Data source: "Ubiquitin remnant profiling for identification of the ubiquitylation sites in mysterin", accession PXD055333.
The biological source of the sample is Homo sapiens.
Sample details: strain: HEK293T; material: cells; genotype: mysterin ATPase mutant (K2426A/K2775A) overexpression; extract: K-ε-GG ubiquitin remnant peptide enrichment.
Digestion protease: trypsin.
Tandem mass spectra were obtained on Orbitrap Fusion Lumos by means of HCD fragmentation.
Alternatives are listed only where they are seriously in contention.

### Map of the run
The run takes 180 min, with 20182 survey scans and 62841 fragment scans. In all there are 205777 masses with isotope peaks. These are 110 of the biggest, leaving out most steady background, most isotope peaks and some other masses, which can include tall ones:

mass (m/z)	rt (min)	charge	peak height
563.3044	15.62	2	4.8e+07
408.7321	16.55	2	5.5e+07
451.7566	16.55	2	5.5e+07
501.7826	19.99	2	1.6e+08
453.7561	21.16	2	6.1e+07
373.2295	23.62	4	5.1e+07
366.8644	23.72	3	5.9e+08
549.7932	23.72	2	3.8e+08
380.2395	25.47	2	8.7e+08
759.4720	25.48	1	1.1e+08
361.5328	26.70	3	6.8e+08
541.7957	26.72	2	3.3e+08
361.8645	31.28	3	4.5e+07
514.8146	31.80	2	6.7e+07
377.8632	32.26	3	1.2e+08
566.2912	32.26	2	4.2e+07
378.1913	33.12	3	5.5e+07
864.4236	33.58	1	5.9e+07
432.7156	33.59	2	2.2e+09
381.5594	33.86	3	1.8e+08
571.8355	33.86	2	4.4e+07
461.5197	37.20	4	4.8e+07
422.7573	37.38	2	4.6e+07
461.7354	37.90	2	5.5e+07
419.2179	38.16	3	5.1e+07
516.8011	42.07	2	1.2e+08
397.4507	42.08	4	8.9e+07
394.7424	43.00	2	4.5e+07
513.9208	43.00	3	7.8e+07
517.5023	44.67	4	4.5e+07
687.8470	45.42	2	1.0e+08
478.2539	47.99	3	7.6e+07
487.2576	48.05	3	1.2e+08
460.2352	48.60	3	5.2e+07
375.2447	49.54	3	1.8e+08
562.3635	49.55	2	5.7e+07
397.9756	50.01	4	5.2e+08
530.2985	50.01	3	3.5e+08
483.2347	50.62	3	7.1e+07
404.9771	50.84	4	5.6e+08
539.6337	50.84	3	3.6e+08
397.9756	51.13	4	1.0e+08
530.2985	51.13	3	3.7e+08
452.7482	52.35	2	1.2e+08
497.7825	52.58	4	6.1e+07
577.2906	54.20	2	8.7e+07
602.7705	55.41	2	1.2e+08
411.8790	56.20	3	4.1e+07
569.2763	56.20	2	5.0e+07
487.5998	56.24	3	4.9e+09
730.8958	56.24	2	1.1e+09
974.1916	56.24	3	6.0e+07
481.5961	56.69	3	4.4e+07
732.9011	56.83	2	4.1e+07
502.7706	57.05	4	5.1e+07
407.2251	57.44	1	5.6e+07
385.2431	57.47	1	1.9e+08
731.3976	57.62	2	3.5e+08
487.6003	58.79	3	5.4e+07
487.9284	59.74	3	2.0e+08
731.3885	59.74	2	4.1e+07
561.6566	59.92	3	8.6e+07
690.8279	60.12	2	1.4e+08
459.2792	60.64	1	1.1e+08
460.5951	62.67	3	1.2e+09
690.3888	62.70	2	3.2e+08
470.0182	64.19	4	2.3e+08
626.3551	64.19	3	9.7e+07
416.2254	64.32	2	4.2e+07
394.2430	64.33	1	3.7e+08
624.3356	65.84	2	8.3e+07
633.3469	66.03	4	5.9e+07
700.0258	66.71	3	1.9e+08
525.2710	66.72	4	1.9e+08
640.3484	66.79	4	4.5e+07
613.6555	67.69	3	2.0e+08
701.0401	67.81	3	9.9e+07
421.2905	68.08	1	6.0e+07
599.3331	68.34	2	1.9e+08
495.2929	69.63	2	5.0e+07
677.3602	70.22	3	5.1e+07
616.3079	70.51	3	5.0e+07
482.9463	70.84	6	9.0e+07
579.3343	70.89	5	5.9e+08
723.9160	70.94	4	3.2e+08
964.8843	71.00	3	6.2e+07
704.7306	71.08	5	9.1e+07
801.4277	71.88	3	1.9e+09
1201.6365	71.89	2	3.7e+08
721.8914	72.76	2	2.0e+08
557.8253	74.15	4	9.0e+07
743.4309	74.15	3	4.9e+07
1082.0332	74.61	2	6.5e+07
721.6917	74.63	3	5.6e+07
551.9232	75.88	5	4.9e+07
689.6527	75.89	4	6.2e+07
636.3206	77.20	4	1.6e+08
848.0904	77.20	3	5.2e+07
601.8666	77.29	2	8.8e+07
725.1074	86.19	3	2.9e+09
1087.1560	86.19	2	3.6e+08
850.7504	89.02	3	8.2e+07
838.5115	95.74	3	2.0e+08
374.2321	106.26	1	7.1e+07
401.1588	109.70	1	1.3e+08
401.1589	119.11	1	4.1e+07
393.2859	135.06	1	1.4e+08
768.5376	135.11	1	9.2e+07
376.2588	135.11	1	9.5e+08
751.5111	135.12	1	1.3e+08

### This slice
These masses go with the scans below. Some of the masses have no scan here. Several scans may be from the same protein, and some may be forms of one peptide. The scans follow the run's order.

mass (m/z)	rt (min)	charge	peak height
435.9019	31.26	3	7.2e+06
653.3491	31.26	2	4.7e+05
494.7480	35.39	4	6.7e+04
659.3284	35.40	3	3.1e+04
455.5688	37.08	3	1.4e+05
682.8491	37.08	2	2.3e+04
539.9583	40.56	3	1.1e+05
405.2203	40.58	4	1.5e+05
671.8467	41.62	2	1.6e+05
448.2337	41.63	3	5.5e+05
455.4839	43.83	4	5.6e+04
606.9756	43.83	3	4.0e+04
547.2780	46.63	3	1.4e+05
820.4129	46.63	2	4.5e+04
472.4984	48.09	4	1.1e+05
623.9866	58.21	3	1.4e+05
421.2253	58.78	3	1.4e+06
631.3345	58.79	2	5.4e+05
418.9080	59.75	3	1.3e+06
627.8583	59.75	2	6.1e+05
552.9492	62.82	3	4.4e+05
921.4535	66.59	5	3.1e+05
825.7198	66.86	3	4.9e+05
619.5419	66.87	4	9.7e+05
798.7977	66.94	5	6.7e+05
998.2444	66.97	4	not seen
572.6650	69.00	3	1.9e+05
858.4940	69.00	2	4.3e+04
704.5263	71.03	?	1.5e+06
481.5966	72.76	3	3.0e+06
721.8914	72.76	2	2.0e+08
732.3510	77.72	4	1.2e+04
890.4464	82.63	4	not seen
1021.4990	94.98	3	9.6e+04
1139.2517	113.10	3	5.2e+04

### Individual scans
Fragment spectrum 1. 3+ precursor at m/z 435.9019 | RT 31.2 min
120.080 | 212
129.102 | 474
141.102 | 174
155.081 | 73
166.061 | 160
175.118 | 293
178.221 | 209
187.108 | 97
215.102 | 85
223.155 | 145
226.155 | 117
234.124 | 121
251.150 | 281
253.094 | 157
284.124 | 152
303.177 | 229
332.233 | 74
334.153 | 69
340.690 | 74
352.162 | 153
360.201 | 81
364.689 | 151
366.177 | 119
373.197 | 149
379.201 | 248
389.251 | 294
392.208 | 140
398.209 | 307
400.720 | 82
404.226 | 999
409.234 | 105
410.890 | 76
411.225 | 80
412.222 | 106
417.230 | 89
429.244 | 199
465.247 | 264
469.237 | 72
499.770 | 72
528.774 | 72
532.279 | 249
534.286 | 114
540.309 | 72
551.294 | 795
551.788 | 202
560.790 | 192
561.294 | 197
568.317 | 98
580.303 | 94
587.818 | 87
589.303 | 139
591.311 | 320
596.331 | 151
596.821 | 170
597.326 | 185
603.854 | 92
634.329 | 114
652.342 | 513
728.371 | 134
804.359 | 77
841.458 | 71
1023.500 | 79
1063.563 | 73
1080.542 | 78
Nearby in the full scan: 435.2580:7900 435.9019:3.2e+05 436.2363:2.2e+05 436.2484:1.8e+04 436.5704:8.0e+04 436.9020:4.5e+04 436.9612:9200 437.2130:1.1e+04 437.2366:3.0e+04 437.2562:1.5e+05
Potential peptides:
1) KPGEK[GG]TFTQR | 0.99
Protein: Non-POU domain-containing octamer-binding protein (NONO, Q15233)
Identified fragments:
120.080 | 212 (F immonium)
129.102 | 474 (unassigned)
141.102 | 174 (unassigned)
155.081 | 73 (unassigned)
166.061 | 160 (unassigned)
175.118 | 293 (y1)
178.221 | 209 (unassigned)
187.108 | 97 (unassigned)
215.102 | 85 (unassigned)
223.155 | 145 (unassigned)
226.155 | 117 (b2)
234.124 | 121 (unassigned)
251.150 | 281 (unassigned)
253.094 | 157 (unassigned)
284.124 | 152 (internal-PGE)
303.177 | 229 (y2)
332.233 | 74 (unassigned)
334.153 | 69 (unassigned)
340.690 | 74 (unassigned)
352.162 | 153 (unassigned)
360.201 | 81 (unassigned)
364.689 | 151 (unassigned)
366.177 | 119 (unassigned)
373.197 | 149 (unassigned)
379.201 | 248 (unassigned)
389.251 | 294 (unassigned)
392.208 | 140 (unassigned)
398.209 | 307 (unassigned)
400.720 | 82 (unassigned)
404.226 | 999 (y3)
409.234 | 105 (unassigned)
410.890 | 76 (unassigned)
411.225 | 80 (unassigned)
412.222 | 106 (b4)
417.230 | 89 (unassigned)
429.244 | 199 (unassigned)
465.247 | 264 (unassigned)
469.237 | 72 (unassigned)
499.770 | 72 (unassigned)
528.774 | 72 (unassigned)
532.279 | 249 (unassigned)
534.286 | 114 (unassigned)
540.309 | 72 (unassigned)
551.294 | 795 (y4)
551.788 | 202 (unassigned)
560.790 | 192 (unassigned)
561.294 | 197 (unassigned)
568.317 | 98 (unassigned)
580.303 | 94 (unassigned)
587.818 | 87 (unassigned)
589.303 | 139 (y9^2+)
591.311 | 320 (unassigned)
596.331 | 151 (unassigned)
596.821 | 170 (unassigned)
597.326 | 185 (unassigned)
603.854 | 92 (unassigned)
634.329 | 114 (y5-H2O)
652.342 | 513 (y5)
728.371 | 134 (unassigned)
804.359 | 77 (unassigned)
841.458 | 71 (unassigned)
1023.500 | 79 (unassigned)
1063.563 | 73 (unassigned)
1080.542 | 78 (y8)

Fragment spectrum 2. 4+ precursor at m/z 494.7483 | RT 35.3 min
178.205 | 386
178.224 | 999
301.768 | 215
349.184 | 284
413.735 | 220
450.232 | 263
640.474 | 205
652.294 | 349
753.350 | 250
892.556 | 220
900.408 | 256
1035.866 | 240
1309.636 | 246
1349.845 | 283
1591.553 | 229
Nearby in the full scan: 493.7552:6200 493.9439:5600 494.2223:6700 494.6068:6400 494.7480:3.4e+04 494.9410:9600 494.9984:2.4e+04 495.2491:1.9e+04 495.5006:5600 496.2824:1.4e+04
Potential peptides:
1) RQK[GG]QNLGHFTSDTSSR | 0.90
Protein: Tomoregulin-1 (TMEFF1, Q8IYR6)
Identified fragments:
178.205 | 386 (unassigned)
178.224 | 999 (unassigned)
301.768 | 215 (unassigned)
349.184 | 284 (y3)
413.735 | 220 (unassigned)
450.232 | 263 (y4)
640.474 | 205 (unassigned)
652.294 | 349 (y6)
753.350 | 250 (unassigned)
892.556 | 220 (unassigned)
900.408 | 256 (y8)
1035.866 | 240 (unassigned)
1309.636 | 246 (unassigned)
1349.845 | 283 (unassigned)
1591.553 | 229 (unassigned)

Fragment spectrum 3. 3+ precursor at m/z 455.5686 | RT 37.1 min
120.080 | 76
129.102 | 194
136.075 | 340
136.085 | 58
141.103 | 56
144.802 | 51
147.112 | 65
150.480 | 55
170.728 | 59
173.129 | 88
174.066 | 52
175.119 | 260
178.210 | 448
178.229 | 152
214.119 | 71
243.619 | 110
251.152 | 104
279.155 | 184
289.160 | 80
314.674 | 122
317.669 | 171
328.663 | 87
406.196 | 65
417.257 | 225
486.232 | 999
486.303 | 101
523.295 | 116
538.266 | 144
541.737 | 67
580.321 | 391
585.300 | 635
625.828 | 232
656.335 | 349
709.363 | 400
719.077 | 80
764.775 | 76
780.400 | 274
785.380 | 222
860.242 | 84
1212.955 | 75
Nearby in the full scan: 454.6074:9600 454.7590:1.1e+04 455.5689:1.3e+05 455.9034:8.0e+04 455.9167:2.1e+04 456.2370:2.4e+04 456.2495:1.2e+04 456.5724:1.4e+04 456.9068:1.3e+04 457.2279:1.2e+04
Potential peptides:
1) VRDDVAEYK[GG]R | 0.99
Protein: Bystin (BYSL, Q13895)
Identified fragments:
120.080 | 76 (b2-NH3^2+)
129.102 | 194 (unassigned)
136.075 | 340 (Y immonium)
136.085 | 58 (unassigned)
141.103 | 56 (unassigned)
144.802 | 51 (unassigned)
147.112 | 65 (unassigned)
150.480 | 55 (unassigned)
170.728 | 59 (unassigned)
173.129 | 88 (unassigned)
174.066 | 52 (unassigned)
175.119 | 260 (y1)
178.210 | 448 (unassigned)
178.229 | 152 (unassigned)
214.119 | 71 (unassigned)
243.619 | 110 (b4^2+)
251.152 | 104 (unassigned)
279.155 | 184 (unassigned)
289.160 | 80 (unassigned)
314.674 | 122 (unassigned)
317.669 | 171 (unassigned)
328.663 | 87 (unassigned)
406.196 | 65 (unassigned)
417.257 | 225 (y2)
486.232 | 999 (b4)
486.303 | 101 (unassigned)
523.295 | 116 (unassigned)
538.266 | 144 (unassigned)
541.737 | 67 (unassigned)
580.321 | 391 (y3)
585.300 | 635 (b5)
625.828 | 232 (unassigned)
656.335 | 349 (b6)
709.363 | 400 (y4)
719.077 | 80 (unassigned)
764.775 | 76 (unassigned)
780.400 | 274 (y5)
785.380 | 222 (b7)
860.242 | 84 (unassigned)
1212.955 | 75 (unassigned)

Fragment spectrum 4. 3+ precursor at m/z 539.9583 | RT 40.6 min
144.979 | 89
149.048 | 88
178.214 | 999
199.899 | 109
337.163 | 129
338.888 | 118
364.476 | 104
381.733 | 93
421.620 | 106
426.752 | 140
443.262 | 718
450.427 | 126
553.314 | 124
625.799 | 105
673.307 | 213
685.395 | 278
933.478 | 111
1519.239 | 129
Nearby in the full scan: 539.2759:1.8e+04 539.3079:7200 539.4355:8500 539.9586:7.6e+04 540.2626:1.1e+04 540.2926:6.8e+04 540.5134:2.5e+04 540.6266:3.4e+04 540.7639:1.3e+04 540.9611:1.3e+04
Potential peptides:
1) TDKQEALFK[GG]PQAK | 0.90
Protein: TRAF family member-associated NF-kappa-B activator (TANK, Q92844)
Identified fragments:
144.979 | 89 (unassigned)
149.048 | 88 (unassigned)
178.214 | 999 (unassigned)
199.899 | 109 (unassigned)
337.163 | 129 (b6^2+)
338.888 | 118 (unassigned)
364.476 | 104 (unassigned)
381.733 | 93 (unassigned)
421.620 | 106 (unassigned)
426.752 | 140 (unassigned)
443.262 | 718 (y4)
450.427 | 126 (unassigned)
553.314 | 124 (unassigned)
625.799 | 105 (unassigned)
673.307 | 213 (b6)
685.395 | 278 (y5)
933.478 | 111 (b8)
1519.239 | 129 (unassigned)

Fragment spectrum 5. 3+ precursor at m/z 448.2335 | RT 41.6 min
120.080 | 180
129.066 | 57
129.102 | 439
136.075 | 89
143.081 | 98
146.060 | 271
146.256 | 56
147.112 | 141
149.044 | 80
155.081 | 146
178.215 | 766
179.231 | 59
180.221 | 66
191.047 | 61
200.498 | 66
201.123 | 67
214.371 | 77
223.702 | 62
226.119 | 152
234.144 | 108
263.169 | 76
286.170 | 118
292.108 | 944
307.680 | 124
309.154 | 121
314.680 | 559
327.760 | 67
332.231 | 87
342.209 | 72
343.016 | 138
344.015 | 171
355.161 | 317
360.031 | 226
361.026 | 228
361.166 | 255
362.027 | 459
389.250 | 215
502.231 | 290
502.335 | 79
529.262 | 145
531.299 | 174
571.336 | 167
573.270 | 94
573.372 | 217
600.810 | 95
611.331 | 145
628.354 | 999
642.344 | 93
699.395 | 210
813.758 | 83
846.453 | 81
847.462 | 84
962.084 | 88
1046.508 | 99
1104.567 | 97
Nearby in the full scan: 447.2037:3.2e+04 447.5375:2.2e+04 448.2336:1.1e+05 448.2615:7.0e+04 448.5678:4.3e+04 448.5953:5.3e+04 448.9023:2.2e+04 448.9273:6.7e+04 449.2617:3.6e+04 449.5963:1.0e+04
Potential peptides:
1) AAPGAEFAPNK[GG]R | 0.90
Protein: Non-POU domain-containing octamer-binding protein (NONO, Q15233)
Identified fragments:
120.080 | 180 (F immonium)
129.066 | 57 (unassigned)
129.102 | 439 (unassigned)
136.075 | 89 (unassigned)
143.081 | 98 (b2)
146.060 | 271 (unassigned)
146.256 | 56 (unassigned)
147.112 | 141 (unassigned)
149.044 | 80 (unassigned)
155.081 | 146 (unassigned)
178.215 | 766 (unassigned)
179.231 | 59 (unassigned)
180.221 | 66 (unassigned)
191.047 | 61 (unassigned)
200.498 | 66 (unassigned)
201.123 | 67 (unassigned)
214.371 | 77 (unassigned)
223.702 | 62 (unassigned)
226.119 | 152 (internal-APG)
234.144 | 108 (unassigned)
263.169 | 76 (unassigned)
286.170 | 118 (unassigned)
292.108 | 944 (unassigned)
307.680 | 124 (unassigned)
309.154 | 121 (unassigned)
314.680 | 559 (y4^2+)
327.760 | 67 (unassigned)
332.231 | 87 (unassigned)
342.209 | 72 (unassigned)
343.016 | 138 (unassigned)
344.015 | 171 (unassigned)
355.161 | 317 (internal-PGAE)
360.031 | 226 (unassigned)
361.026 | 228 (unassigned)
361.166 | 255 (unassigned)
362.027 | 459 (unassigned)
389.250 | 215 (unassigned)
502.231 | 290 (internal-PGAEF)
502.335 | 79 (unassigned)
529.262 | 145 (unassigned)
531.299 | 174 (y3)
571.336 | 167 (unassigned)
573.270 | 94 (internal-PGAEFA)
573.372 | 217 (unassigned)
600.810 | 95 (y10^2+)
611.331 | 145 (y4-NH3)
628.354 | 999 (y4)
642.344 | 93 (unassigned)
699.395 | 210 (y5)
813.758 | 83 (unassigned)
846.453 | 81 (y6)
847.462 | 84 (y6 M+1)
962.084 | 88 (unassigned)
1046.508 | 99 (unassigned)
1104.567 | 97 (unassigned)

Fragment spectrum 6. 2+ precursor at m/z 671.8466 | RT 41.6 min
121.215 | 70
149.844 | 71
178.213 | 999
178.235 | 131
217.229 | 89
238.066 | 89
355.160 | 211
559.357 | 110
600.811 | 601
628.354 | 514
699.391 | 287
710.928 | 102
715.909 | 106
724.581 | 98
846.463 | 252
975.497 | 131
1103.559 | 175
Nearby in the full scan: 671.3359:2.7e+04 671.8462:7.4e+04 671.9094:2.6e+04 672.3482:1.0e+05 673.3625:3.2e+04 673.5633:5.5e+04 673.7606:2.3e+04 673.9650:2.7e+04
The same neutral mass as scan 5, in a different charge state and at about the same time. Recurring here: scan 5's y4, y5, y6 and y10^2+.
Potential peptides:
1) AAPGAEFAPNK[GG]R | 0.99
Protein: Non-POU domain-containing octamer-binding protein (NONO, Q15233)
Identified fragments:
121.215 | 70 (unassigned)
149.844 | 71 (unassigned)
178.213 | 999 (unassigned)
178.235 | 131 (unassigned)
217.229 | 89 (unassigned)
238.066 | 89 (unassigned)
355.160 | 211 (internal-PGAE)
559.357 | 110 (unassigned)
600.811 | 601 (y10^2+)
628.354 | 514 (y4)
699.391 | 287 (y5)
710.928 | 102 (unassigned)
715.909 | 106 (unassigned)
724.581 | 98 (unassigned)
846.463 | 252 (y6)
975.497 | 131 (y7)
1103.559 | 175 (y9)

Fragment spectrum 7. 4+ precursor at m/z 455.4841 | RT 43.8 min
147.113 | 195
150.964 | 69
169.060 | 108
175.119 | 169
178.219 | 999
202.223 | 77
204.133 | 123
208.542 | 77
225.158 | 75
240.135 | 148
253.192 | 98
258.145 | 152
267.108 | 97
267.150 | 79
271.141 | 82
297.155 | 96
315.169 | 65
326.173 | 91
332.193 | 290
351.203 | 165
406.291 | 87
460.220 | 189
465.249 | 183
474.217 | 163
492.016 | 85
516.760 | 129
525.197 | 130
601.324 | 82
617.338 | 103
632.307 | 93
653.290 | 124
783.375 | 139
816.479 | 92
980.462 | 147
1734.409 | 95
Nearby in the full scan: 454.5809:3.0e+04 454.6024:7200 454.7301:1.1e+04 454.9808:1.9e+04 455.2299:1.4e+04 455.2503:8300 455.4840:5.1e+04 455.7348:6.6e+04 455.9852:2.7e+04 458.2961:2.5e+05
Potential peptides:
1) HEEEKFFLNAK[GG]GQK | 0.90
Protein: Dolichyl-phosphate beta-glucosyltransferase (ALG5, Q9Y673)
Identified fragments:
147.113 | 195 (y1)
150.964 | 69 (unassigned)
169.060 | 108 (unassigned)
175.119 | 169 (unassigned)
178.219 | 999 (unassigned)
202.223 | 77 (unassigned)
204.133 | 123 (unassigned)
208.542 | 77 (unassigned)
225.158 | 75 (unassigned)
240.135 | 148 (unassigned)
253.192 | 98 (unassigned)
258.145 | 152 (y2-NH3)
267.108 | 97 (b2)
267.150 | 79 (unassigned)
271.141 | 82 (unassigned)
297.155 | 96 (unassigned)
315.169 | 65 (y3-NH3)
326.173 | 91 (unassigned)
332.193 | 290 (y3)
351.203 | 165 (unassigned)
406.291 | 87 (unassigned)
460.220 | 189 (unassigned)
465.249 | 183 (unassigned)
474.217 | 163 (b7^2+)
492.016 | 85 (unassigned)
516.760 | 129 (unassigned)
525.197 | 130 (b4)
601.324 | 82 (unassigned)
617.338 | 103 (unassigned)
632.307 | 93 (unassigned)
653.290 | 124 (b5)
783.375 | 139 (unassigned)
816.479 | 92 (unassigned)
980.462 | 147 (unassigned)
1734.409 | 95 (unassigned)

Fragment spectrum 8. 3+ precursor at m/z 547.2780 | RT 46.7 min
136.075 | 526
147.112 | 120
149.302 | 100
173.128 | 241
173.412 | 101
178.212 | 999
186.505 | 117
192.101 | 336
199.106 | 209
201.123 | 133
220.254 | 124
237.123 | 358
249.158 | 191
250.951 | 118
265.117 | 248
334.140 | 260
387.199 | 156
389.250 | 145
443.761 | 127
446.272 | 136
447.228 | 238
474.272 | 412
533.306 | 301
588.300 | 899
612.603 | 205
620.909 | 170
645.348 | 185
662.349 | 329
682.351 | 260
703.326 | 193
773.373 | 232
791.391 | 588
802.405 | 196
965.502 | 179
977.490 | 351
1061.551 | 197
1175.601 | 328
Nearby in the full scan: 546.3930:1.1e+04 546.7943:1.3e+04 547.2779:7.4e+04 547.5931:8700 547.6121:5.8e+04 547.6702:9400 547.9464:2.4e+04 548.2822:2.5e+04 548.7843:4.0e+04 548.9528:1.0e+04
Potential peptides:
1) YTSIPTSVEESGK[GG]K | 0.99
Protein: Fanconi anemia group I protein (FANCI, Q9NVI1)
Identified fragments:
136.075 | 526 (Y immonium)
147.112 | 120 (y1)
149.302 | 100 (unassigned)
173.128 | 241 (internal-SI-CO)
173.412 | 101 (unassigned)
178.212 | 999 (unassigned)
186.505 | 117 (unassigned)
192.101 | 336 (unassigned)
199.106 | 209 (internal-PT)
201.123 | 133 (internal-SI)
220.254 | 124 (unassigned)
237.123 | 358 (a2)
249.158 | 191 (unassigned)
250.951 | 118 (unassigned)
265.117 | 248 (b2)
334.140 | 260 (b3-H2O)
387.199 | 156 (y6-H2O^2+)
389.250 | 145 (y2)
443.761 | 127 (unassigned)
446.272 | 136 (y3)
447.228 | 238 (b4-H2O)
474.272 | 412 (unassigned)
533.306 | 301 (y4)
588.300 | 899 (y10^2+)
612.603 | 205 (unassigned)
620.909 | 170 (unassigned)
645.348 | 185 (unassigned)
662.349 | 329 (y5)
682.351 | 260 (unassigned)
703.326 | 193 (unassigned)
773.373 | 232 (y6-H2O)
791.391 | 588 (y6)
802.405 | 196 (unassigned)
965.502 | 179 (unassigned)
977.490 | 351 (y8)
1061.551 | 197 (unassigned)
1175.601 | 328 (y10)

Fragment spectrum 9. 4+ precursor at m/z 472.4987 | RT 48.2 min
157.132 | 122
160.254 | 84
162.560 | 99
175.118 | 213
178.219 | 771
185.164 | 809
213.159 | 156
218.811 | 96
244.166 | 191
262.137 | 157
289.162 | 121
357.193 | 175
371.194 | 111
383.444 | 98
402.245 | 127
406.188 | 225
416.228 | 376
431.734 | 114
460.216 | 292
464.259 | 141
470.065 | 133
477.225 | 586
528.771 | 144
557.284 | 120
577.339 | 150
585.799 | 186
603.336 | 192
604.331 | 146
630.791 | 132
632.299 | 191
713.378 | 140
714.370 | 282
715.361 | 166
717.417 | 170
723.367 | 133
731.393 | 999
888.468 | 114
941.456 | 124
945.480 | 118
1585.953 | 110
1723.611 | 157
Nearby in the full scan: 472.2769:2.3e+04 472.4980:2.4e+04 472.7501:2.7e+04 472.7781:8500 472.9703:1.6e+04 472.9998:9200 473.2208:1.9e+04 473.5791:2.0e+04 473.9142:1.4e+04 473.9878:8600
Potential peptides:
1) QEALFKPQAK[GG]DDINR | 0.70
2) QEALFK[GG]PQAKDDINR | 0.30
The doubt is over which residue is modified.
Protein: TRAF family member-associated NF-kappa-B activator (TANK, Q92844)
Identified fragments, taking the likeliest candidate:
157.132 | 122 (unassigned)
160.254 | 84 (unassigned)
162.560 | 99 (unassigned)
175.118 | 213 (y1)
178.219 | 771 (unassigned)
185.164 | 809 (unassigned)
213.159 | 156 (unassigned)
218.811 | 96 (unassigned)
244.166 | 191 (unassigned)
262.137 | 157 (unassigned)
289.162 | 121 (y2)
357.193 | 175 (unassigned)
371.194 | 111 (unassigned)
383.444 | 98 (unassigned)
402.245 | 127 (y3)
406.188 | 225 (unassigned)
416.228 | 376 (unassigned)
431.734 | 114 (unassigned)
460.216 | 292 (unassigned)
464.259 | 141 (unassigned)
470.065 | 133 (unassigned)
477.225 | 586 (unassigned)
528.771 | 144 (unassigned)
557.284 | 120 (unassigned)
577.339 | 150 (unassigned)
585.799 | 186 (y9^2+)
603.336 | 192 (unassigned)
604.331 | 146 (unassigned)
630.791 | 132 (unassigned)
632.299 | 191 (y5)
713.378 | 140 (unassigned)
714.370 | 282 (y11-H2O^2+)
715.361 | 166 (unassigned)
717.417 | 170 (unassigned)
723.367 | 133 (y11^2+)
731.393 | 999 (unassigned)
888.468 | 114 (unassigned)
941.456 | 124 (unassigned)
945.480 | 118 (y7)
1585.953 | 110 (unassigned)
1723.611 | 157 (unassigned)

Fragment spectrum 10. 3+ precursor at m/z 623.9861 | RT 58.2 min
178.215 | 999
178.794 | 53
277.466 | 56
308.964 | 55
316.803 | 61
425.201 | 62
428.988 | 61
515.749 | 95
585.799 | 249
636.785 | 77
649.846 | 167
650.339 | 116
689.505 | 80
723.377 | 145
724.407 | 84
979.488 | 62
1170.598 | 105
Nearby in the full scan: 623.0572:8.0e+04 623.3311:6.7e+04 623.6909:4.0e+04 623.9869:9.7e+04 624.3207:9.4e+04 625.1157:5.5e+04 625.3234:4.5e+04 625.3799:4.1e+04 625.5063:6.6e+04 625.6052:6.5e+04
Potential peptides:
1) [Gln->pyro-Glu]-QEALFKPQAK[GG]DDINR | 0.60
Protein: TRAF family member-associated NF-kappa-B activator (TANK, Q92844), if the peptide is right
Identified fragments:
178.215 | 999 (unassigned)
178.794 | 53 (unassigned)
277.466 | 56 (unassigned)
308.964 | 55 (unassigned)
316.803 | 61 (unassigned)
425.201 | 62 (b4)
428.988 | 61 (unassigned)
515.749 | 95 (unassigned)
585.799 | 249 (y9^2+)
636.785 | 77 (unassigned)
649.846 | 167 (y10^2+)
650.339 | 116 (unassigned)
689.505 | 80 (unassigned)
723.377 | 145 (y11^2+)
724.407 | 84 (unassigned)
979.488 | 62 (b9-NH3)
1170.598 | 105 (y9)

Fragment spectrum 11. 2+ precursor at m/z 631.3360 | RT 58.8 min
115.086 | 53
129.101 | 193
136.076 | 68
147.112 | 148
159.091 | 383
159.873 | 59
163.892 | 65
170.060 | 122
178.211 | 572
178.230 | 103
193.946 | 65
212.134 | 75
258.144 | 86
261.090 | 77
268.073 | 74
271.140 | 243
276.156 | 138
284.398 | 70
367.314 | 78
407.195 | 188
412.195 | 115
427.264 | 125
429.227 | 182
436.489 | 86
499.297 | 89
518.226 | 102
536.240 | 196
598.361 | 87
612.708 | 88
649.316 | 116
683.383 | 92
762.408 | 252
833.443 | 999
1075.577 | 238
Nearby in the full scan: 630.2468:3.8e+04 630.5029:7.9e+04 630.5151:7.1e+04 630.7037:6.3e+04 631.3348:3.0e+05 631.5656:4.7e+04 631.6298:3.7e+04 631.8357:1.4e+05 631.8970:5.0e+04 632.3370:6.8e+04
Potential peptides:
1) WK[GG]ALIEMEK | 0.99
Protein: Non-POU domain-containing octamer-binding protein (NONO, Q15233)
Identified fragments:
115.086 | 53 (unassigned)
129.101 | 193 (y1-H2O)
136.076 | 68 (unassigned)
147.112 | 148 (y1)
159.091 | 383 (W immonium)
159.873 | 59 (unassigned)
163.892 | 65 (unassigned)
170.060 | 122 (unassigned)
178.211 | 572 (unassigned)
178.230 | 103 (unassigned)
193.946 | 65 (unassigned)
212.134 | 75 (unassigned)
258.144 | 86 (y2-H2O)
261.090 | 77 (internal-EM)
268.073 | 74 (unassigned)
271.140 | 243 (unassigned)
276.156 | 138 (y2)
284.398 | 70 (unassigned)
367.314 | 78 (unassigned)
407.195 | 188 (y3)
412.195 | 115 (b2-NH3)
427.264 | 125 (internal-K[GG]AL)
429.227 | 182 (b2)
436.489 | 86 (unassigned)
499.297 | 89 (unassigned)
518.226 | 102 (y4-H2O)
536.240 | 196 (y4)
598.361 | 87 (unassigned)
612.708 | 88 (unassigned)
649.316 | 116 (y5)
683.383 | 92 (unassigned)
762.408 | 252 (y6)
833.443 | 999 (y7)
1075.577 | 238 (y8)

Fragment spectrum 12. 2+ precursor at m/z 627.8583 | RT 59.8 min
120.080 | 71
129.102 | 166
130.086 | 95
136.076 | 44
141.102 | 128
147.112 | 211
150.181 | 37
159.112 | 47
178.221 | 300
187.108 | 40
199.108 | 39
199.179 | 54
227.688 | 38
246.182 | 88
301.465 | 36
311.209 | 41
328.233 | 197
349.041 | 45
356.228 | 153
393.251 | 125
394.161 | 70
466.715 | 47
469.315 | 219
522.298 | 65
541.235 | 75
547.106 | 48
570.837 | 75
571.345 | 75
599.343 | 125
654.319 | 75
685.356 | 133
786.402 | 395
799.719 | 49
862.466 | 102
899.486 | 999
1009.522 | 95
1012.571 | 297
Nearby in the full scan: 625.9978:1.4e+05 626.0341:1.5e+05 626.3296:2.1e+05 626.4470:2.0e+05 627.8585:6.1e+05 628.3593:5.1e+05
Potential peptides:
1) K[GG]LLTYEFVK | 0.99
Protein: Melanoma-associated antigen D1 (MAGED1, Q9Y5V3)
Identified fragments:
120.080 | 71 (F immonium)
129.102 | 166 (y1-H2O)
130.086 | 95 (y1-NH3)
136.076 | 44 (Y immonium)
141.102 | 128 (unassigned)
147.112 | 211 (y1)
150.181 | 37 (unassigned)
159.112 | 47 (unassigned)
178.221 | 300 (unassigned)
187.108 | 40 (unassigned)
199.108 | 39 (unassigned)
199.179 | 54 (unassigned)
227.688 | 38 (unassigned)
246.182 | 88 (y2)
301.465 | 36 (unassigned)
311.209 | 41 (unassigned)
328.233 | 197 (a2)
349.041 | 45 (unassigned)
356.228 | 153 (b2)
393.251 | 125 (y3)
394.161 | 70 (internal-TYE)
466.715 | 47 (unassigned)
469.315 | 219 (b3)
522.298 | 65 (y4)
541.235 | 75 (unassigned)
547.106 | 48 (unassigned)
570.837 | 75 (unassigned)
571.345 | 75 (unassigned)
599.343 | 125 (unassigned)
654.319 | 75 (unassigned)
685.356 | 133 (y5)
786.402 | 395 (y6)
799.719 | 49 (unassigned)
862.466 | 102 (b6)
899.486 | 999 (y7)
1009.522 | 95 (b7)
1012.571 | 297 (y8)

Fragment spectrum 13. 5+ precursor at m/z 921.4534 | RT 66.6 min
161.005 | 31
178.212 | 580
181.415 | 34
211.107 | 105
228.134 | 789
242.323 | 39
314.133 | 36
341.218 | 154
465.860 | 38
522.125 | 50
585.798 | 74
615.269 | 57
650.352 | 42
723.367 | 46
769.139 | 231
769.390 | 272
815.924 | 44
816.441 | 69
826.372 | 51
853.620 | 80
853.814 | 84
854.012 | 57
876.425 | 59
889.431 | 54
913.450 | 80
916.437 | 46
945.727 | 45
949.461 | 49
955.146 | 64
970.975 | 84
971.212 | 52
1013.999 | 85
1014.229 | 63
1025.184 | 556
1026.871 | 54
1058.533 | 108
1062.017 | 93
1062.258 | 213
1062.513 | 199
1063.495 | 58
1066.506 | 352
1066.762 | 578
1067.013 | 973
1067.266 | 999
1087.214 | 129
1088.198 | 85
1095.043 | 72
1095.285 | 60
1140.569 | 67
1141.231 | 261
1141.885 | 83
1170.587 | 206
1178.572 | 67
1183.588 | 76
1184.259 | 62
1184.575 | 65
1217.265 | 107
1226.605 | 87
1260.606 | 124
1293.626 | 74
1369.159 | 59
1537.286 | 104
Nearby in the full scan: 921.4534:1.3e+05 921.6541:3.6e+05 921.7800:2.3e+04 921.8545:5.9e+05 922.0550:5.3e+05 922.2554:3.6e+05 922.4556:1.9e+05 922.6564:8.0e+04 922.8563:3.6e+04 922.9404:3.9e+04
Potential peptides:
1) LNIPDTATETQC[Carbamidomethyl]SVPIQC[Carbamidomethyl]TDKTDKQEALFKPQAK[GG]DDINR | 0.60
Protein: TRAF family member-associated NF-kappa-B activator (TANK, Q92844), if the peptide is right
Identified fragments:
161.005 | 31 (unassigned)
178.212 | 580 (unassigned)
181.415 | 34 (unassigned)
211.107 | 105 (b2-NH3)
228.134 | 789 (b2)
242.323 | 39 (unassigned)
314.133 | 36 (internal-PDT)
341.218 | 154 (b3)
465.860 | 38 (unassigned)
522.125 | 50 (unassigned)
585.798 | 74 (y9^2+)
615.269 | 57 (y5-NH3)
650.352 | 42 (unassigned)
723.367 | 46 (y11^2+)
769.139 | 231 (unassigned)
769.390 | 272 (unassigned)
815.924 | 44 (unassigned)
816.441 | 69 (unassigned)
826.372 | 51 (unassigned)
853.620 | 80 (unassigned)
853.814 | 84 (unassigned)
854.012 | 57 (unassigned)
876.425 | 59 (unassigned)
889.431 | 54 (unassigned)
913.450 | 80 (unassigned)
916.437 | 46 (unassigned)
945.727 | 45 (unassigned)
949.461 | 49 (unassigned)
955.146 | 64 (y23^3+)
970.975 | 84 (unassigned)
971.212 | 52 (unassigned)
1013.999 | 85 (unassigned)
1014.229 | 63 (unassigned)
1025.184 | 556 (y25^3+)
1026.871 | 54 (unassigned)
1058.533 | 108 (unassigned)
1062.017 | 93 (unassigned)
1062.258 | 213 (unassigned)
1062.513 | 199 (unassigned)
1063.495 | 58 (unassigned)
1066.506 | 352 (unassigned)
1066.762 | 578 (unassigned)
1067.013 | 973 (unassigned)
1067.266 | 999 (unassigned)
1087.214 | 129 (y27^3+)
1088.198 | 85 (unassigned)
1095.043 | 72 (unassigned)
1095.285 | 60 (unassigned)
1140.569 | 67 (y28^3+)
1141.231 | 261 (unassigned)
1141.885 | 83 (unassigned)
1170.587 | 206 (y9)
1178.572 | 67 (unassigned)
1183.588 | 76 (unassigned)
1184.259 | 62 (unassigned)
1184.575 | 65 (b11)
1217.265 | 107 (unassigned)
1226.605 | 87 (unassigned)
1260.606 | 124 (unassigned)
1293.626 | 74 (y32^3+)
1369.159 | 59 (unassigned)
1537.286 | 104 (y25^2+)

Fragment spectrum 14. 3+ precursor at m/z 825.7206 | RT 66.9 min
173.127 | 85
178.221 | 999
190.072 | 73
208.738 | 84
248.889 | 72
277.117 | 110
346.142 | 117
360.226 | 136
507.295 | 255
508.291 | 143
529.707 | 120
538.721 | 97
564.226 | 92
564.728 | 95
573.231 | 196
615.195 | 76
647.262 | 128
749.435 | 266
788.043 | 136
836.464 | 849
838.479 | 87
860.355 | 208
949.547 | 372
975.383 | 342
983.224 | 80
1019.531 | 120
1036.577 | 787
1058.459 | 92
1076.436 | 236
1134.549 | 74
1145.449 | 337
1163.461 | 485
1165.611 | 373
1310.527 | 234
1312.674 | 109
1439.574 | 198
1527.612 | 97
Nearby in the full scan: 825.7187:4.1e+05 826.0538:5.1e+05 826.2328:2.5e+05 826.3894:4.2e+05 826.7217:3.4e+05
Potential peptides:
1) GLC[Carbamidomethyl]RDEEDTSFESLSK[GG]FNVK | 0.99
Protein: TRAF family member-associated NF-kappa-B activator (TANK, Q92844)
Identified fragments:
173.127 | 85 (unassigned)
178.221 | 999 (unassigned)
190.072 | 73 (unassigned)
208.738 | 84 (unassigned)
248.889 | 72 (unassigned)
277.117 | 110 (internal-FE)
346.142 | 117 (unassigned)
360.226 | 136 (y3)
507.295 | 255 (y4)
508.291 | 143 (unassigned)
529.707 | 120 (b9-H2O^2+)
538.721 | 97 (b9^2+)
564.226 | 92 (unassigned)
564.728 | 95 (unassigned)
573.231 | 196 (b10-H2O^2+)
615.195 | 76 (unassigned)
647.262 | 128 (b11-NH3^2+)
749.435 | 266 (y5)
788.043 | 136 (unassigned)
836.464 | 849 (y6)
838.479 | 87 (unassigned)
860.355 | 208 (b7)
949.547 | 372 (y7)
975.383 | 342 (b8)
983.224 | 80 (unassigned)
1019.531 | 120 (unassigned)
1036.577 | 787 (y8)
1058.459 | 92 (b17^2+)
1076.436 | 236 (b9)
1134.549 | 74 (unassigned)
1145.449 | 337 (b10-H2O)
1163.461 | 485 (b10)
1165.611 | 373 (y9)
1310.527 | 234 (b11)
1312.674 | 109 (y10)
1439.574 | 198 (b12)
1527.612 | 97 (unassigned)

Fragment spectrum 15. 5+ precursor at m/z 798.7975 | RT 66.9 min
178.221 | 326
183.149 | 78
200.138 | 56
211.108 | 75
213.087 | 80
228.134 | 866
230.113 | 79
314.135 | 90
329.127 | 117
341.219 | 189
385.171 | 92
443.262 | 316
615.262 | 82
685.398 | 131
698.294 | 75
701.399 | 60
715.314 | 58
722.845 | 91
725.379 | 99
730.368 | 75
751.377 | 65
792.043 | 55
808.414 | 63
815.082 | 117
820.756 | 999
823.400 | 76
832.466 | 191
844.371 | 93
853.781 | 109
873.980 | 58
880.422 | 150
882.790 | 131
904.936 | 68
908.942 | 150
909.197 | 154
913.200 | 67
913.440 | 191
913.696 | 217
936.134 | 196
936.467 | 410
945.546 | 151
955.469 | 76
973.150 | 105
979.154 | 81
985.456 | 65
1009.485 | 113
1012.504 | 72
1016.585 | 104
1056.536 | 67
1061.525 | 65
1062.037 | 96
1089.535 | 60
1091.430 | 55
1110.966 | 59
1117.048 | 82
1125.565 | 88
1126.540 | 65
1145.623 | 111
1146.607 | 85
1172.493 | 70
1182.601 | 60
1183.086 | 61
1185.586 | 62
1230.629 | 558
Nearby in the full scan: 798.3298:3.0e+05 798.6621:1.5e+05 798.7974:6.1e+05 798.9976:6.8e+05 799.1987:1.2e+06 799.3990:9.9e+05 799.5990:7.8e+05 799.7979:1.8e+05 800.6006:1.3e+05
Potential peptides:
1) LNIPDTATETQC[Carbamidomethyl]SVPIQC[Carbamidomethyl]TDKTDKQEALFK[GG]PQAK | 0.99
Protein: TRAF family member-associated NF-kappa-B activator (TANK, Q92844)
Identified fragments:
178.221 | 326 (unassigned)
183.149 | 78 (unassigned)
200.138 | 56 (a2)
211.108 | 75 (b2-NH3)
213.087 | 80 (internal-PD)
228.134 | 866 (b2)
230.113 | 79 (internal-TQ)
314.135 | 90 (internal-PDT)
329.127 | 117 (unassigned)
341.219 | 189 (b3)
385.171 | 92 (internal-PDTA)
443.262 | 316 (y4)
615.262 | 82 (internal-PDTATE)
685.398 | 131 (y5)
698.294 | 75 (unassigned)
701.399 | 60 (y11^2+)
715.314 | 58 (unassigned)
722.845 | 91 (unassigned)
725.379 | 99 (b7)
730.368 | 75 (unassigned)
751.377 | 65 (unassigned)
792.043 | 55 (unassigned)
808.414 | 63 (b8-H2O)
815.082 | 117 (unassigned)
820.756 | 999 (y20^3+)
823.400 | 76 (unassigned)
832.466 | 191 (y6)
844.371 | 93 (unassigned)
853.781 | 109 (y21^3+)
873.980 | 58 (unassigned)
880.422 | 150 (unassigned)
882.790 | 131 (y22^3+)
904.936 | 68 (unassigned)
908.942 | 150 (unassigned)
909.197 | 154 (unassigned)
913.200 | 67 (unassigned)
913.440 | 191 (unassigned)
913.696 | 217 (unassigned)
936.134 | 196 (y23^3+)
936.467 | 410 (y23^3+ M+1)
945.546 | 151 (y7)
955.469 | 76 (b9)
973.150 | 105 (unassigned)
979.154 | 81 (unassigned)
985.456 | 65 (unassigned)
1009.485 | 113 (unassigned)
1012.504 | 72 (y25^3+)
1016.585 | 104 (y8)
1056.536 | 67 (unassigned)
1061.525 | 65 (y17^2+)
1062.037 | 96 (unassigned)
1089.535 | 60 (unassigned)
1091.430 | 55 (unassigned)
1110.966 | 59 (unassigned)
1117.048 | 82 (y18-NH3^2+)
1125.565 | 88 (y18^2+)
1126.540 | 65 (unassigned)
1145.623 | 111 (y9)
1146.607 | 85 (unassigned)
1172.493 | 70 (unassigned)
1182.601 | 60 (unassigned)
1183.086 | 61 (unassigned)
1185.586 | 62 (unassigned)
1230.629 | 558 (y20^2+)

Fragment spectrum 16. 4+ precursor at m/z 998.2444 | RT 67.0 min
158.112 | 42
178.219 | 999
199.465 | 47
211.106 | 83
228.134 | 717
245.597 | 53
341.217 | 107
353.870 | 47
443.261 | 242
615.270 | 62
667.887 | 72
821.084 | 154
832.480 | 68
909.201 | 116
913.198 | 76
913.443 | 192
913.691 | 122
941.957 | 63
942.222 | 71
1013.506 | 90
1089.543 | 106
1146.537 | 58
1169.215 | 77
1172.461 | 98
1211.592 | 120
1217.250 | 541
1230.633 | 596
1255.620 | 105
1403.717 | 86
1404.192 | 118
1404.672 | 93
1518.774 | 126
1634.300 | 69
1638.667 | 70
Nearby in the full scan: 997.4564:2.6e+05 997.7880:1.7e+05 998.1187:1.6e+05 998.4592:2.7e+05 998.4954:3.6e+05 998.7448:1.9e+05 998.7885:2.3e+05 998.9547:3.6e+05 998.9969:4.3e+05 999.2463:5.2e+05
Potential peptides:
1) LNIPDTATETQC[Carbamidomethyl]SVPIQC[Carbamidomethyl]TDKTDKQEALFK[GG]PQAK | 0.30
2) LNIPDTATETQC[Carbamidomethyl]SVPIQC[Carbamidomethyl]TDKTDK[GG]QEALFKPQAK | 0.15
3) LNIPDTATETQC[Carbamidomethyl]SVPIQC[Carbamidomethyl]TDK[GG]TDKQEALFKPQAK | 0.15
The doubt is over which residue is modified.
Protein: TRAF family member-associated NF-kappa-B activator (TANK, Q92844), if the peptide is right
Identified fragments, taking the likeliest candidate:
158.112 | 42 (unassigned)
178.219 | 999 (unassigned)
199.465 | 47 (unassigned)
211.106 | 83 (b2-NH3)
228.134 | 717 (b2)
245.597 | 53 (unassigned)
341.217 | 107 (b3)
353.870 | 47 (unassigned)
443.261 | 242 (y4)
615.270 | 62 (unassigned)
667.887 | 72 (unassigned)
821.084 | 154 (unassigned)
832.480 | 68 (y6)
909.201 | 116 (unassigned)
913.198 | 76 (y31^4+)
913.443 | 192 (y31^4+ M+1)
913.691 | 122 (y31^4+ M+2)
941.957 | 63 (unassigned)
942.222 | 71 (unassigned)
1013.506 | 90 (unassigned)
1089.543 | 106 (unassigned)
1146.537 | 58 (unassigned)
1169.215 | 77 (unassigned)
1172.461 | 98 (unassigned)
1211.592 | 120 (unassigned)
1217.250 | 541 (y31^3+)
1230.633 | 596 (y20^2+)
1255.620 | 105 (unassigned)
1403.717 | 86 (y23^2+)
1404.192 | 118 (unassigned)
1404.672 | 93 (unassigned)
1518.774 | 126 (unassigned)
1634.300 | 69 (unassigned)
1638.667 | 70 (unassigned)

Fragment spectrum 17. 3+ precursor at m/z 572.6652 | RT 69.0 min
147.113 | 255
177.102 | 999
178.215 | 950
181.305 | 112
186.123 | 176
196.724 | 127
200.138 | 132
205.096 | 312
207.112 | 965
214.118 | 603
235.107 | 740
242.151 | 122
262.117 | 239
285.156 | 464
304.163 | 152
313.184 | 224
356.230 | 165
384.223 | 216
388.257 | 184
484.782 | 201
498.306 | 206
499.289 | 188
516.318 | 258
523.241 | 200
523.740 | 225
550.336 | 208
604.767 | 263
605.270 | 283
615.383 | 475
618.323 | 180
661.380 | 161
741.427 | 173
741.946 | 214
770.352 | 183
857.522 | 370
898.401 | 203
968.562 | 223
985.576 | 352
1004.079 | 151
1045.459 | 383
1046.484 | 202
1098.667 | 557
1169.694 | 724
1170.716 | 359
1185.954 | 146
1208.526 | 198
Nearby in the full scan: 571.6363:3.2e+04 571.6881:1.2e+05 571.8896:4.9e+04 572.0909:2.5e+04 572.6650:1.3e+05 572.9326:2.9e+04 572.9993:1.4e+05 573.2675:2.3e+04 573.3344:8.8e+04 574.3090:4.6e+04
Potential peptides:
1) YAVNVALQK[GG]VQQLK | 0.99
Protein: Fanconi anemia group I protein (FANCI, Q9NVI1)
Identified fragments:
147.113 | 255 (y1)
177.102 | 999 (unassigned)
178.215 | 950 (unassigned)
181.305 | 112 (unassigned)
186.123 | 176 (unassigned)
196.724 | 127 (unassigned)
200.138 | 132 (unassigned)
205.096 | 312 (unassigned)
207.112 | 965 (a2)
214.118 | 603 (unassigned)
235.107 | 740 (b2)
242.151 | 122 (unassigned)
262.117 | 239 (unassigned)
285.156 | 464 (internal-AVN)
304.163 | 152 (unassigned)
313.184 | 224 (internal-VNV)
356.230 | 165 (unassigned)
384.223 | 216 (internal-AVNV)
388.257 | 184 (y3)
484.782 | 201 (y7-NH3^2+)
498.306 | 206 (y4-H2O)
499.289 | 188 (y4-NH3)
516.318 | 258 (y4)
523.241 | 200 (unassigned)
523.740 | 225 (unassigned)
550.336 | 208 (unassigned)
604.767 | 263 (unassigned)
605.270 | 283 (unassigned)
615.383 | 475 (y5)
618.323 | 180 (b6)
661.380 | 161 (unassigned)
741.427 | 173 (unassigned)
741.946 | 214 (unassigned)
770.352 | 183 (unassigned)
857.522 | 370 (y6)
898.401 | 203 (unassigned)
968.562 | 223 (y7-NH3)
985.576 | 352 (y7)
1004.079 | 151 (unassigned)
1045.459 | 383 (unassigned)
1046.484 | 202 (unassigned)
1098.667 | 557 (y8)
1169.694 | 724 (y9)
1170.716 | 359 (unassigned)
1185.954 | 146 (unassigned)
1208.526 | 198 (unassigned)

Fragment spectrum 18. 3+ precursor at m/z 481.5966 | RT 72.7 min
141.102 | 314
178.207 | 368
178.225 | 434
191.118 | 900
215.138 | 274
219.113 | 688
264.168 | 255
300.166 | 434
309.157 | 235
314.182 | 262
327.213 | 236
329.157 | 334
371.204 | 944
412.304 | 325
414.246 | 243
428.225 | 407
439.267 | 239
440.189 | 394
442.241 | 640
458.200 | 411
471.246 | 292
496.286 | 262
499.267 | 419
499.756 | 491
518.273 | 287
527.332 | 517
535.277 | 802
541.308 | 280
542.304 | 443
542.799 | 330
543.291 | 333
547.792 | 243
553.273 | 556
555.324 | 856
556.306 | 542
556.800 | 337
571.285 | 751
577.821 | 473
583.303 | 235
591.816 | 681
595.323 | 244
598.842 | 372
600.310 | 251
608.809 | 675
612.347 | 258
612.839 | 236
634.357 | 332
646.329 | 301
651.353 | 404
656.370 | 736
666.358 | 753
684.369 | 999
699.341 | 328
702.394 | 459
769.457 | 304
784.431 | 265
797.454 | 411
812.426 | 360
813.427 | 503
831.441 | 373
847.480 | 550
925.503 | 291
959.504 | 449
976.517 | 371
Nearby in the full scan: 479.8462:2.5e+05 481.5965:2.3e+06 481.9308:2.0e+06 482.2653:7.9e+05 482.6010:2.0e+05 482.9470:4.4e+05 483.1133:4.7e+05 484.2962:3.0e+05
Potential peptides:
1) K[GG]QLDAAIAWQGK | 0.95
Protein: Protein misato homolog 1 (MSTO1, Q9BUK6)
Identified fragments:
141.102 | 314 (unassigned)
178.207 | 368 (unassigned)
178.225 | 434 (unassigned)
191.118 | 900 (unassigned)
215.138 | 274 (unassigned)
219.113 | 688 (unassigned)
264.168 | 255 (unassigned)
300.166 | 434 (b4^2+)
309.157 | 235 (unassigned)
314.182 | 262 (y3-H2O)
327.213 | 236 (unassigned)
329.157 | 334 (unassigned)
371.204 | 944 (b2)
412.304 | 325 (unassigned)
414.246 | 243 (unassigned)
428.225 | 407 (unassigned)
439.267 | 239 (unassigned)
440.189 | 394 (unassigned)
442.241 | 640 (unassigned)
458.200 | 411 (unassigned)
471.246 | 292 (y9-H2O^2+)
496.286 | 262 (unassigned)
499.267 | 419 (unassigned)
499.756 | 491 (unassigned)
518.273 | 287 (y4)
527.332 | 517 (unassigned)
535.277 | 802 (unassigned)
541.308 | 280 (unassigned)
542.304 | 443 (unassigned)
542.799 | 330 (unassigned)
543.291 | 333 (unassigned)
547.792 | 243 (b9-NH3^2+)
553.273 | 556 (unassigned)
555.324 | 856 (unassigned)
556.306 | 542 (b9^2+)
556.800 | 337 (unassigned)
571.285 | 751 (unassigned)
577.821 | 473 (unassigned)
583.303 | 235 (unassigned)
591.816 | 681 (y11-H2O^2+)
595.323 | 244 (unassigned)
598.842 | 372 (unassigned)
600.310 | 251 (unassigned)
608.809 | 675 (unassigned)
612.347 | 258 (unassigned)
612.839 | 236 (unassigned)
634.357 | 332 (unassigned)
646.329 | 301 (unassigned)
651.353 | 404 (unassigned)
656.370 | 736 (unassigned)
666.358 | 753 (unassigned)
684.369 | 999 (unassigned)
699.341 | 328 (unassigned)
702.394 | 459 (y6)
769.457 | 304 (unassigned)
784.431 | 265 (unassigned)
797.454 | 411 (unassigned)
812.426 | 360 (unassigned)
813.427 | 503 (unassigned)
831.441 | 373 (unassigned)
847.480 | 550 (unassigned)
925.503 | 291 (b8)
959.504 | 449 (y9)
976.517 | 371 (unassigned)

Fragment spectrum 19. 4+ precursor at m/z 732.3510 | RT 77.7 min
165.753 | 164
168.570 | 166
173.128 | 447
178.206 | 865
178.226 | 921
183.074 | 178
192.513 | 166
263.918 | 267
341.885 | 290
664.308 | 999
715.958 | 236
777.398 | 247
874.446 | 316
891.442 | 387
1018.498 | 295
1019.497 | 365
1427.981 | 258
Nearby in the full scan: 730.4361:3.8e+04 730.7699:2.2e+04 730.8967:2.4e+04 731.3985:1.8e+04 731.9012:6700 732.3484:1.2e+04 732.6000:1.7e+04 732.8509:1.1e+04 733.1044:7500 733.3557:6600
Potential peptides:
1) ETGHVSGPDGQNPEK[GG]IFQNLC[Carbamidomethyl]DITR | 0.60
Protein: Fanconi anemia group I protein (FANCI, Q9NVI1), if the peptide is right
Identified fragments:
165.753 | 164 (unassigned)
168.570 | 166 (unassigned)
173.128 | 447 (unassigned)
178.206 | 865 (unassigned)
178.226 | 921 (unassigned)
183.074 | 178 (unassigned)
192.513 | 166 (unassigned)
263.918 | 267 (unassigned)
341.885 | 290 (unassigned)
664.308 | 999 (y5)
715.958 | 236 (unassigned)
777.398 | 247 (y6)
874.446 | 316 (y13^2+)
891.442 | 387 (y7)
1018.498 | 295 (unassigned)
1019.497 | 365 (y8)
1427.981 | 258 (unassigned)

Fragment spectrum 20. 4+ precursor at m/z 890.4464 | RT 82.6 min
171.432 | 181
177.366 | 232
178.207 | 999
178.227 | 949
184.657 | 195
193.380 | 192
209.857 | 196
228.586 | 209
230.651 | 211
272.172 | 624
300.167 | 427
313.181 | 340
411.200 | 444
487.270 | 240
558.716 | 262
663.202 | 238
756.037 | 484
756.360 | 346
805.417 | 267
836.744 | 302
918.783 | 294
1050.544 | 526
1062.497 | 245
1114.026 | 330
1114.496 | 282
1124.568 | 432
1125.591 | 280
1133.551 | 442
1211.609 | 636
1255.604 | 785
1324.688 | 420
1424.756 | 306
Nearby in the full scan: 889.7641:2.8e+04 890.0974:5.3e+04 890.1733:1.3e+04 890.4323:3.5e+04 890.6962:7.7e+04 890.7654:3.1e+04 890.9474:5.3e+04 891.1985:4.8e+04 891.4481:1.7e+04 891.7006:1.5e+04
Potential peptides:
1) GPQQPIWK[GG]PFPNQDSDSVVLSGTDSELHIPR | 0.90
Protein: TRAF family member-associated NF-kappa-B activator (TANK, Q92844)
Identified fragments:
171.432 | 181 (unassigned)
177.366 | 232 (unassigned)
178.207 | 999 (unassigned)
178.227 | 949 (unassigned)
184.657 | 195 (unassigned)
193.380 | 192 (unassigned)
209.857 | 196 (unassigned)
228.586 | 209 (unassigned)
230.651 | 211 (unassigned)
272.172 | 624 (y2)
300.167 | 427 (unassigned)
313.181 | 340 (unassigned)
411.200 | 444 (b4)
487.270 | 240 (internal-K[GG]PF)
558.716 | 262 (unassigned)
663.202 | 238 (unassigned)
756.037 | 484 (y21^3+)
756.360 | 346 (unassigned)
805.417 | 267 (unassigned)
836.744 | 302 (unassigned)
918.783 | 294 (unassigned)
1050.544 | 526 (unassigned)
1062.497 | 245 (unassigned)
1114.026 | 330 (unassigned)
1114.496 | 282 (unassigned)
1124.568 | 432 (y10)
1125.591 | 280 (unassigned)
1133.551 | 442 (y21^2+)
1211.609 | 636 (y11)
1255.604 | 785 (y23^2+)
1324.688 | 420 (y12)
1424.756 | 306 (unassigned)

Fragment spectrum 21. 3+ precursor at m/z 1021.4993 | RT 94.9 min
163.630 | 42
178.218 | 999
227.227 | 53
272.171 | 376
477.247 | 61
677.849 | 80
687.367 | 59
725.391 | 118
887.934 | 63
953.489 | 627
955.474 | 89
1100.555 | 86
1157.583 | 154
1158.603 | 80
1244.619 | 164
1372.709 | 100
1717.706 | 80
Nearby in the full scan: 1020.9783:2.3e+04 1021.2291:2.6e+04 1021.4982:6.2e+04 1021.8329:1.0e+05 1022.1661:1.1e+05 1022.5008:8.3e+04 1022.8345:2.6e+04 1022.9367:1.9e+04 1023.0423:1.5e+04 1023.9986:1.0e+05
Potential peptides:
1) LTEK[GG]QTEVETVMSEVSGFPMPQLDPR | 0.90
Protein: Bystin (BYSL, Q13895)
Identified fragments:
163.630 | 42 (unassigned)
178.218 | 999 (unassigned)
227.227 | 53 (unassigned)
272.171 | 376 (y2)
477.247 | 61 (y8^2+)
677.849 | 80 (b11-H2O^2+)
687.367 | 59 (unassigned)
725.391 | 118 (y6)
887.934 | 63 (unassigned)
953.489 | 627 (y8)
955.474 | 89 (unassigned)
1100.555 | 86 (y9)
1157.583 | 154 (y10)
1158.603 | 80 (unassigned)
1244.619 | 164 (y11)
1372.709 | 100 (b11)
1717.706 | 80 (unassigned)

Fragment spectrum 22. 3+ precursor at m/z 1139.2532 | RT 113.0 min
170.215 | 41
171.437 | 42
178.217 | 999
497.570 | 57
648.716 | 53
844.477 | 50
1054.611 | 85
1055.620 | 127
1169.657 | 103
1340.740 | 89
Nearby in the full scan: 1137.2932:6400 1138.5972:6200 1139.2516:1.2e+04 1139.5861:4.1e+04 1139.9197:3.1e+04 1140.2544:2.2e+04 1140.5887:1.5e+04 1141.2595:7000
Potential peptides:
1) DNPGNFVK[GG]TEETLFEIQGIDPIASAIQNLK | 0.60
Protein: TRAF family member-associated NF-kappa-B activator (TANK, Q92844), if the peptide is right
Identified fragments:
170.215 | 41 (unassigned)
171.437 | 42 (unassigned)
178.217 | 999 (unassigned)
497.570 | 57 (unassigned)
648.716 | 53 (unassigned)
844.477 | 50 (y8)
1054.611 | 85 (y10)
1055.620 | 127 (unassigned)
1169.657 | 103 (y11)
1340.740 | 89 (unassigned)

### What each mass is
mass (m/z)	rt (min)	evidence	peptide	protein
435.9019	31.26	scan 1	KPGEK[GG]TFTQR	NONO
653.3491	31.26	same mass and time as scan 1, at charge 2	KPGEK[GG]TFTQR	NONO
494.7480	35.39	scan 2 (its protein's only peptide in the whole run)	RQK[GG]QNLGHFTSDTSSR	TMEFF1 (rests on one peptide)
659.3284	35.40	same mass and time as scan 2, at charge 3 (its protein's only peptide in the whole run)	RQK[GG]QNLGHFTSDTSSR	TMEFF1 (rests on one peptide)
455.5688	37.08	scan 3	VRDDVAEYK[GG]R	BYSL
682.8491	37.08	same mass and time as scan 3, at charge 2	VRDDVAEYK[GG]R	BYSL
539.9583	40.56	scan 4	TDKQEALFK[GG]PQAK	TANK
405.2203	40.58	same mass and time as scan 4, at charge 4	TDKQEALFK[GG]PQAK	TANK
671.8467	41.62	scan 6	AAPGAEFAPNK[GG]R	NONO
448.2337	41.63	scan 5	AAPGAEFAPNK[GG]R	NONO
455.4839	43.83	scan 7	HEEEKFFLNAK[GG]GQK	ALG5
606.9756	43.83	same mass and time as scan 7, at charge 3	HEEEKFFLNAK[GG]GQK	ALG5
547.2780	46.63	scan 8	YTSIPTSVEESGK[GG]K	FANCI
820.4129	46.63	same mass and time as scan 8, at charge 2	YTSIPTSVEESGK[GG]K	FANCI
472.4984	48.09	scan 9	QEALFKPQAK[GG]DDINR (site uncertain)	TANK
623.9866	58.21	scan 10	[Gln->pyro-Glu]-QEALFKPQAK[GG]DDINR (uncertain)	TANK, if the peptide is right
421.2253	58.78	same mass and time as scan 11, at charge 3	WK[GG]ALIEMEK	NONO
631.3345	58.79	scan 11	WK[GG]ALIEMEK	NONO
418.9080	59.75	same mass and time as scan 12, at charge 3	K[GG]LLTYEFVK	MAGED1
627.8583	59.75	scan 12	K[GG]LLTYEFVK	MAGED1
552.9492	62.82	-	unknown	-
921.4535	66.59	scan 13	LNIPDTATETQC[Carbamidomethyl]SVPIQC[Carbamidomethyl]TDKTDKQEALFKPQAK[GG]DDINR (uncertain)	TANK, if the peptide is right
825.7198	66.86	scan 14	GLC[Carbamidomethyl]RDEEDTSFESLSK[GG]FNVK	TANK
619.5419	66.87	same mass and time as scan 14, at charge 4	GLC[Carbamidomethyl]RDEEDTSFESLSK[GG]FNVK	TANK
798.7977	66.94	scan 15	LNIPDTATETQC[Carbamidomethyl]SVPIQC[Carbamidomethyl]TDKTDKQEALFK[GG]PQAK	TANK
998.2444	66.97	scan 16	LNIPDTATETQC[Carbamidomethyl]SVPIQC[Carbamidomethyl]TDKTDKQEALFK[GG]PQAK (only a guess)	TANK, if the peptide is right
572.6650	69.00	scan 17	YAVNVALQK[GG]VQQLK	FANCI
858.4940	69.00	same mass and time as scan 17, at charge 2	YAVNVALQK[GG]VQQLK	FANCI
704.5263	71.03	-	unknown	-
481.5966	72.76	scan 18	K[GG]QLDAAIAWQGK	MSTO1
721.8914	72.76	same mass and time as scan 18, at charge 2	K[GG]QLDAAIAWQGK	MSTO1
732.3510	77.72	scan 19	ETGHVSGPDGQNPEK[GG]IFQNLC[Carbamidomethyl]DITR (uncertain)	FANCI, if the peptide is right
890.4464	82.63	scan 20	GPQQPIWK[GG]PFPNQDSDSVVLSGTDSELHIPR	TANK
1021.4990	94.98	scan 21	LTEK[GG]QTEVETVMSEVSGFPMPQLDPR	BYSL
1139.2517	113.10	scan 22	DNPGNFVK[GG]TEETLFEIQGIDPIASAIQNLK (uncertain)	TANK, if the peptide is right

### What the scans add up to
- Scans 1, 5, 6 and 11: 3 peptides of Non-POU domain-containing octamer-binding protein (NONO, Q15233). These scans cover residues 64-73, 271-279 and 457-468 of its 471 residues.
- Scans 3 and 21: 2 peptides of Bystin (BYSL, Q13895). These scans cover residues 155-180 and 258-267 of its 437 residues.
- Scans 4, 9, 14, 15 and 20: 5 peptides of TRAF family member-associated NF-kappa-B activator (TANK, Q92844). These scans cover residues 166-204, 216-235 and 364-394 of its 425 residues. Scans 10, 13, 16 and 22 may belong here too.
- Scans 8 and 17: 2 peptides of Fanconi anemia group I protein (FANCI, Q9NVI1). These scans cover residues 841-854 and 885-898 of its 1328 residues. Scan 19 may belong here too.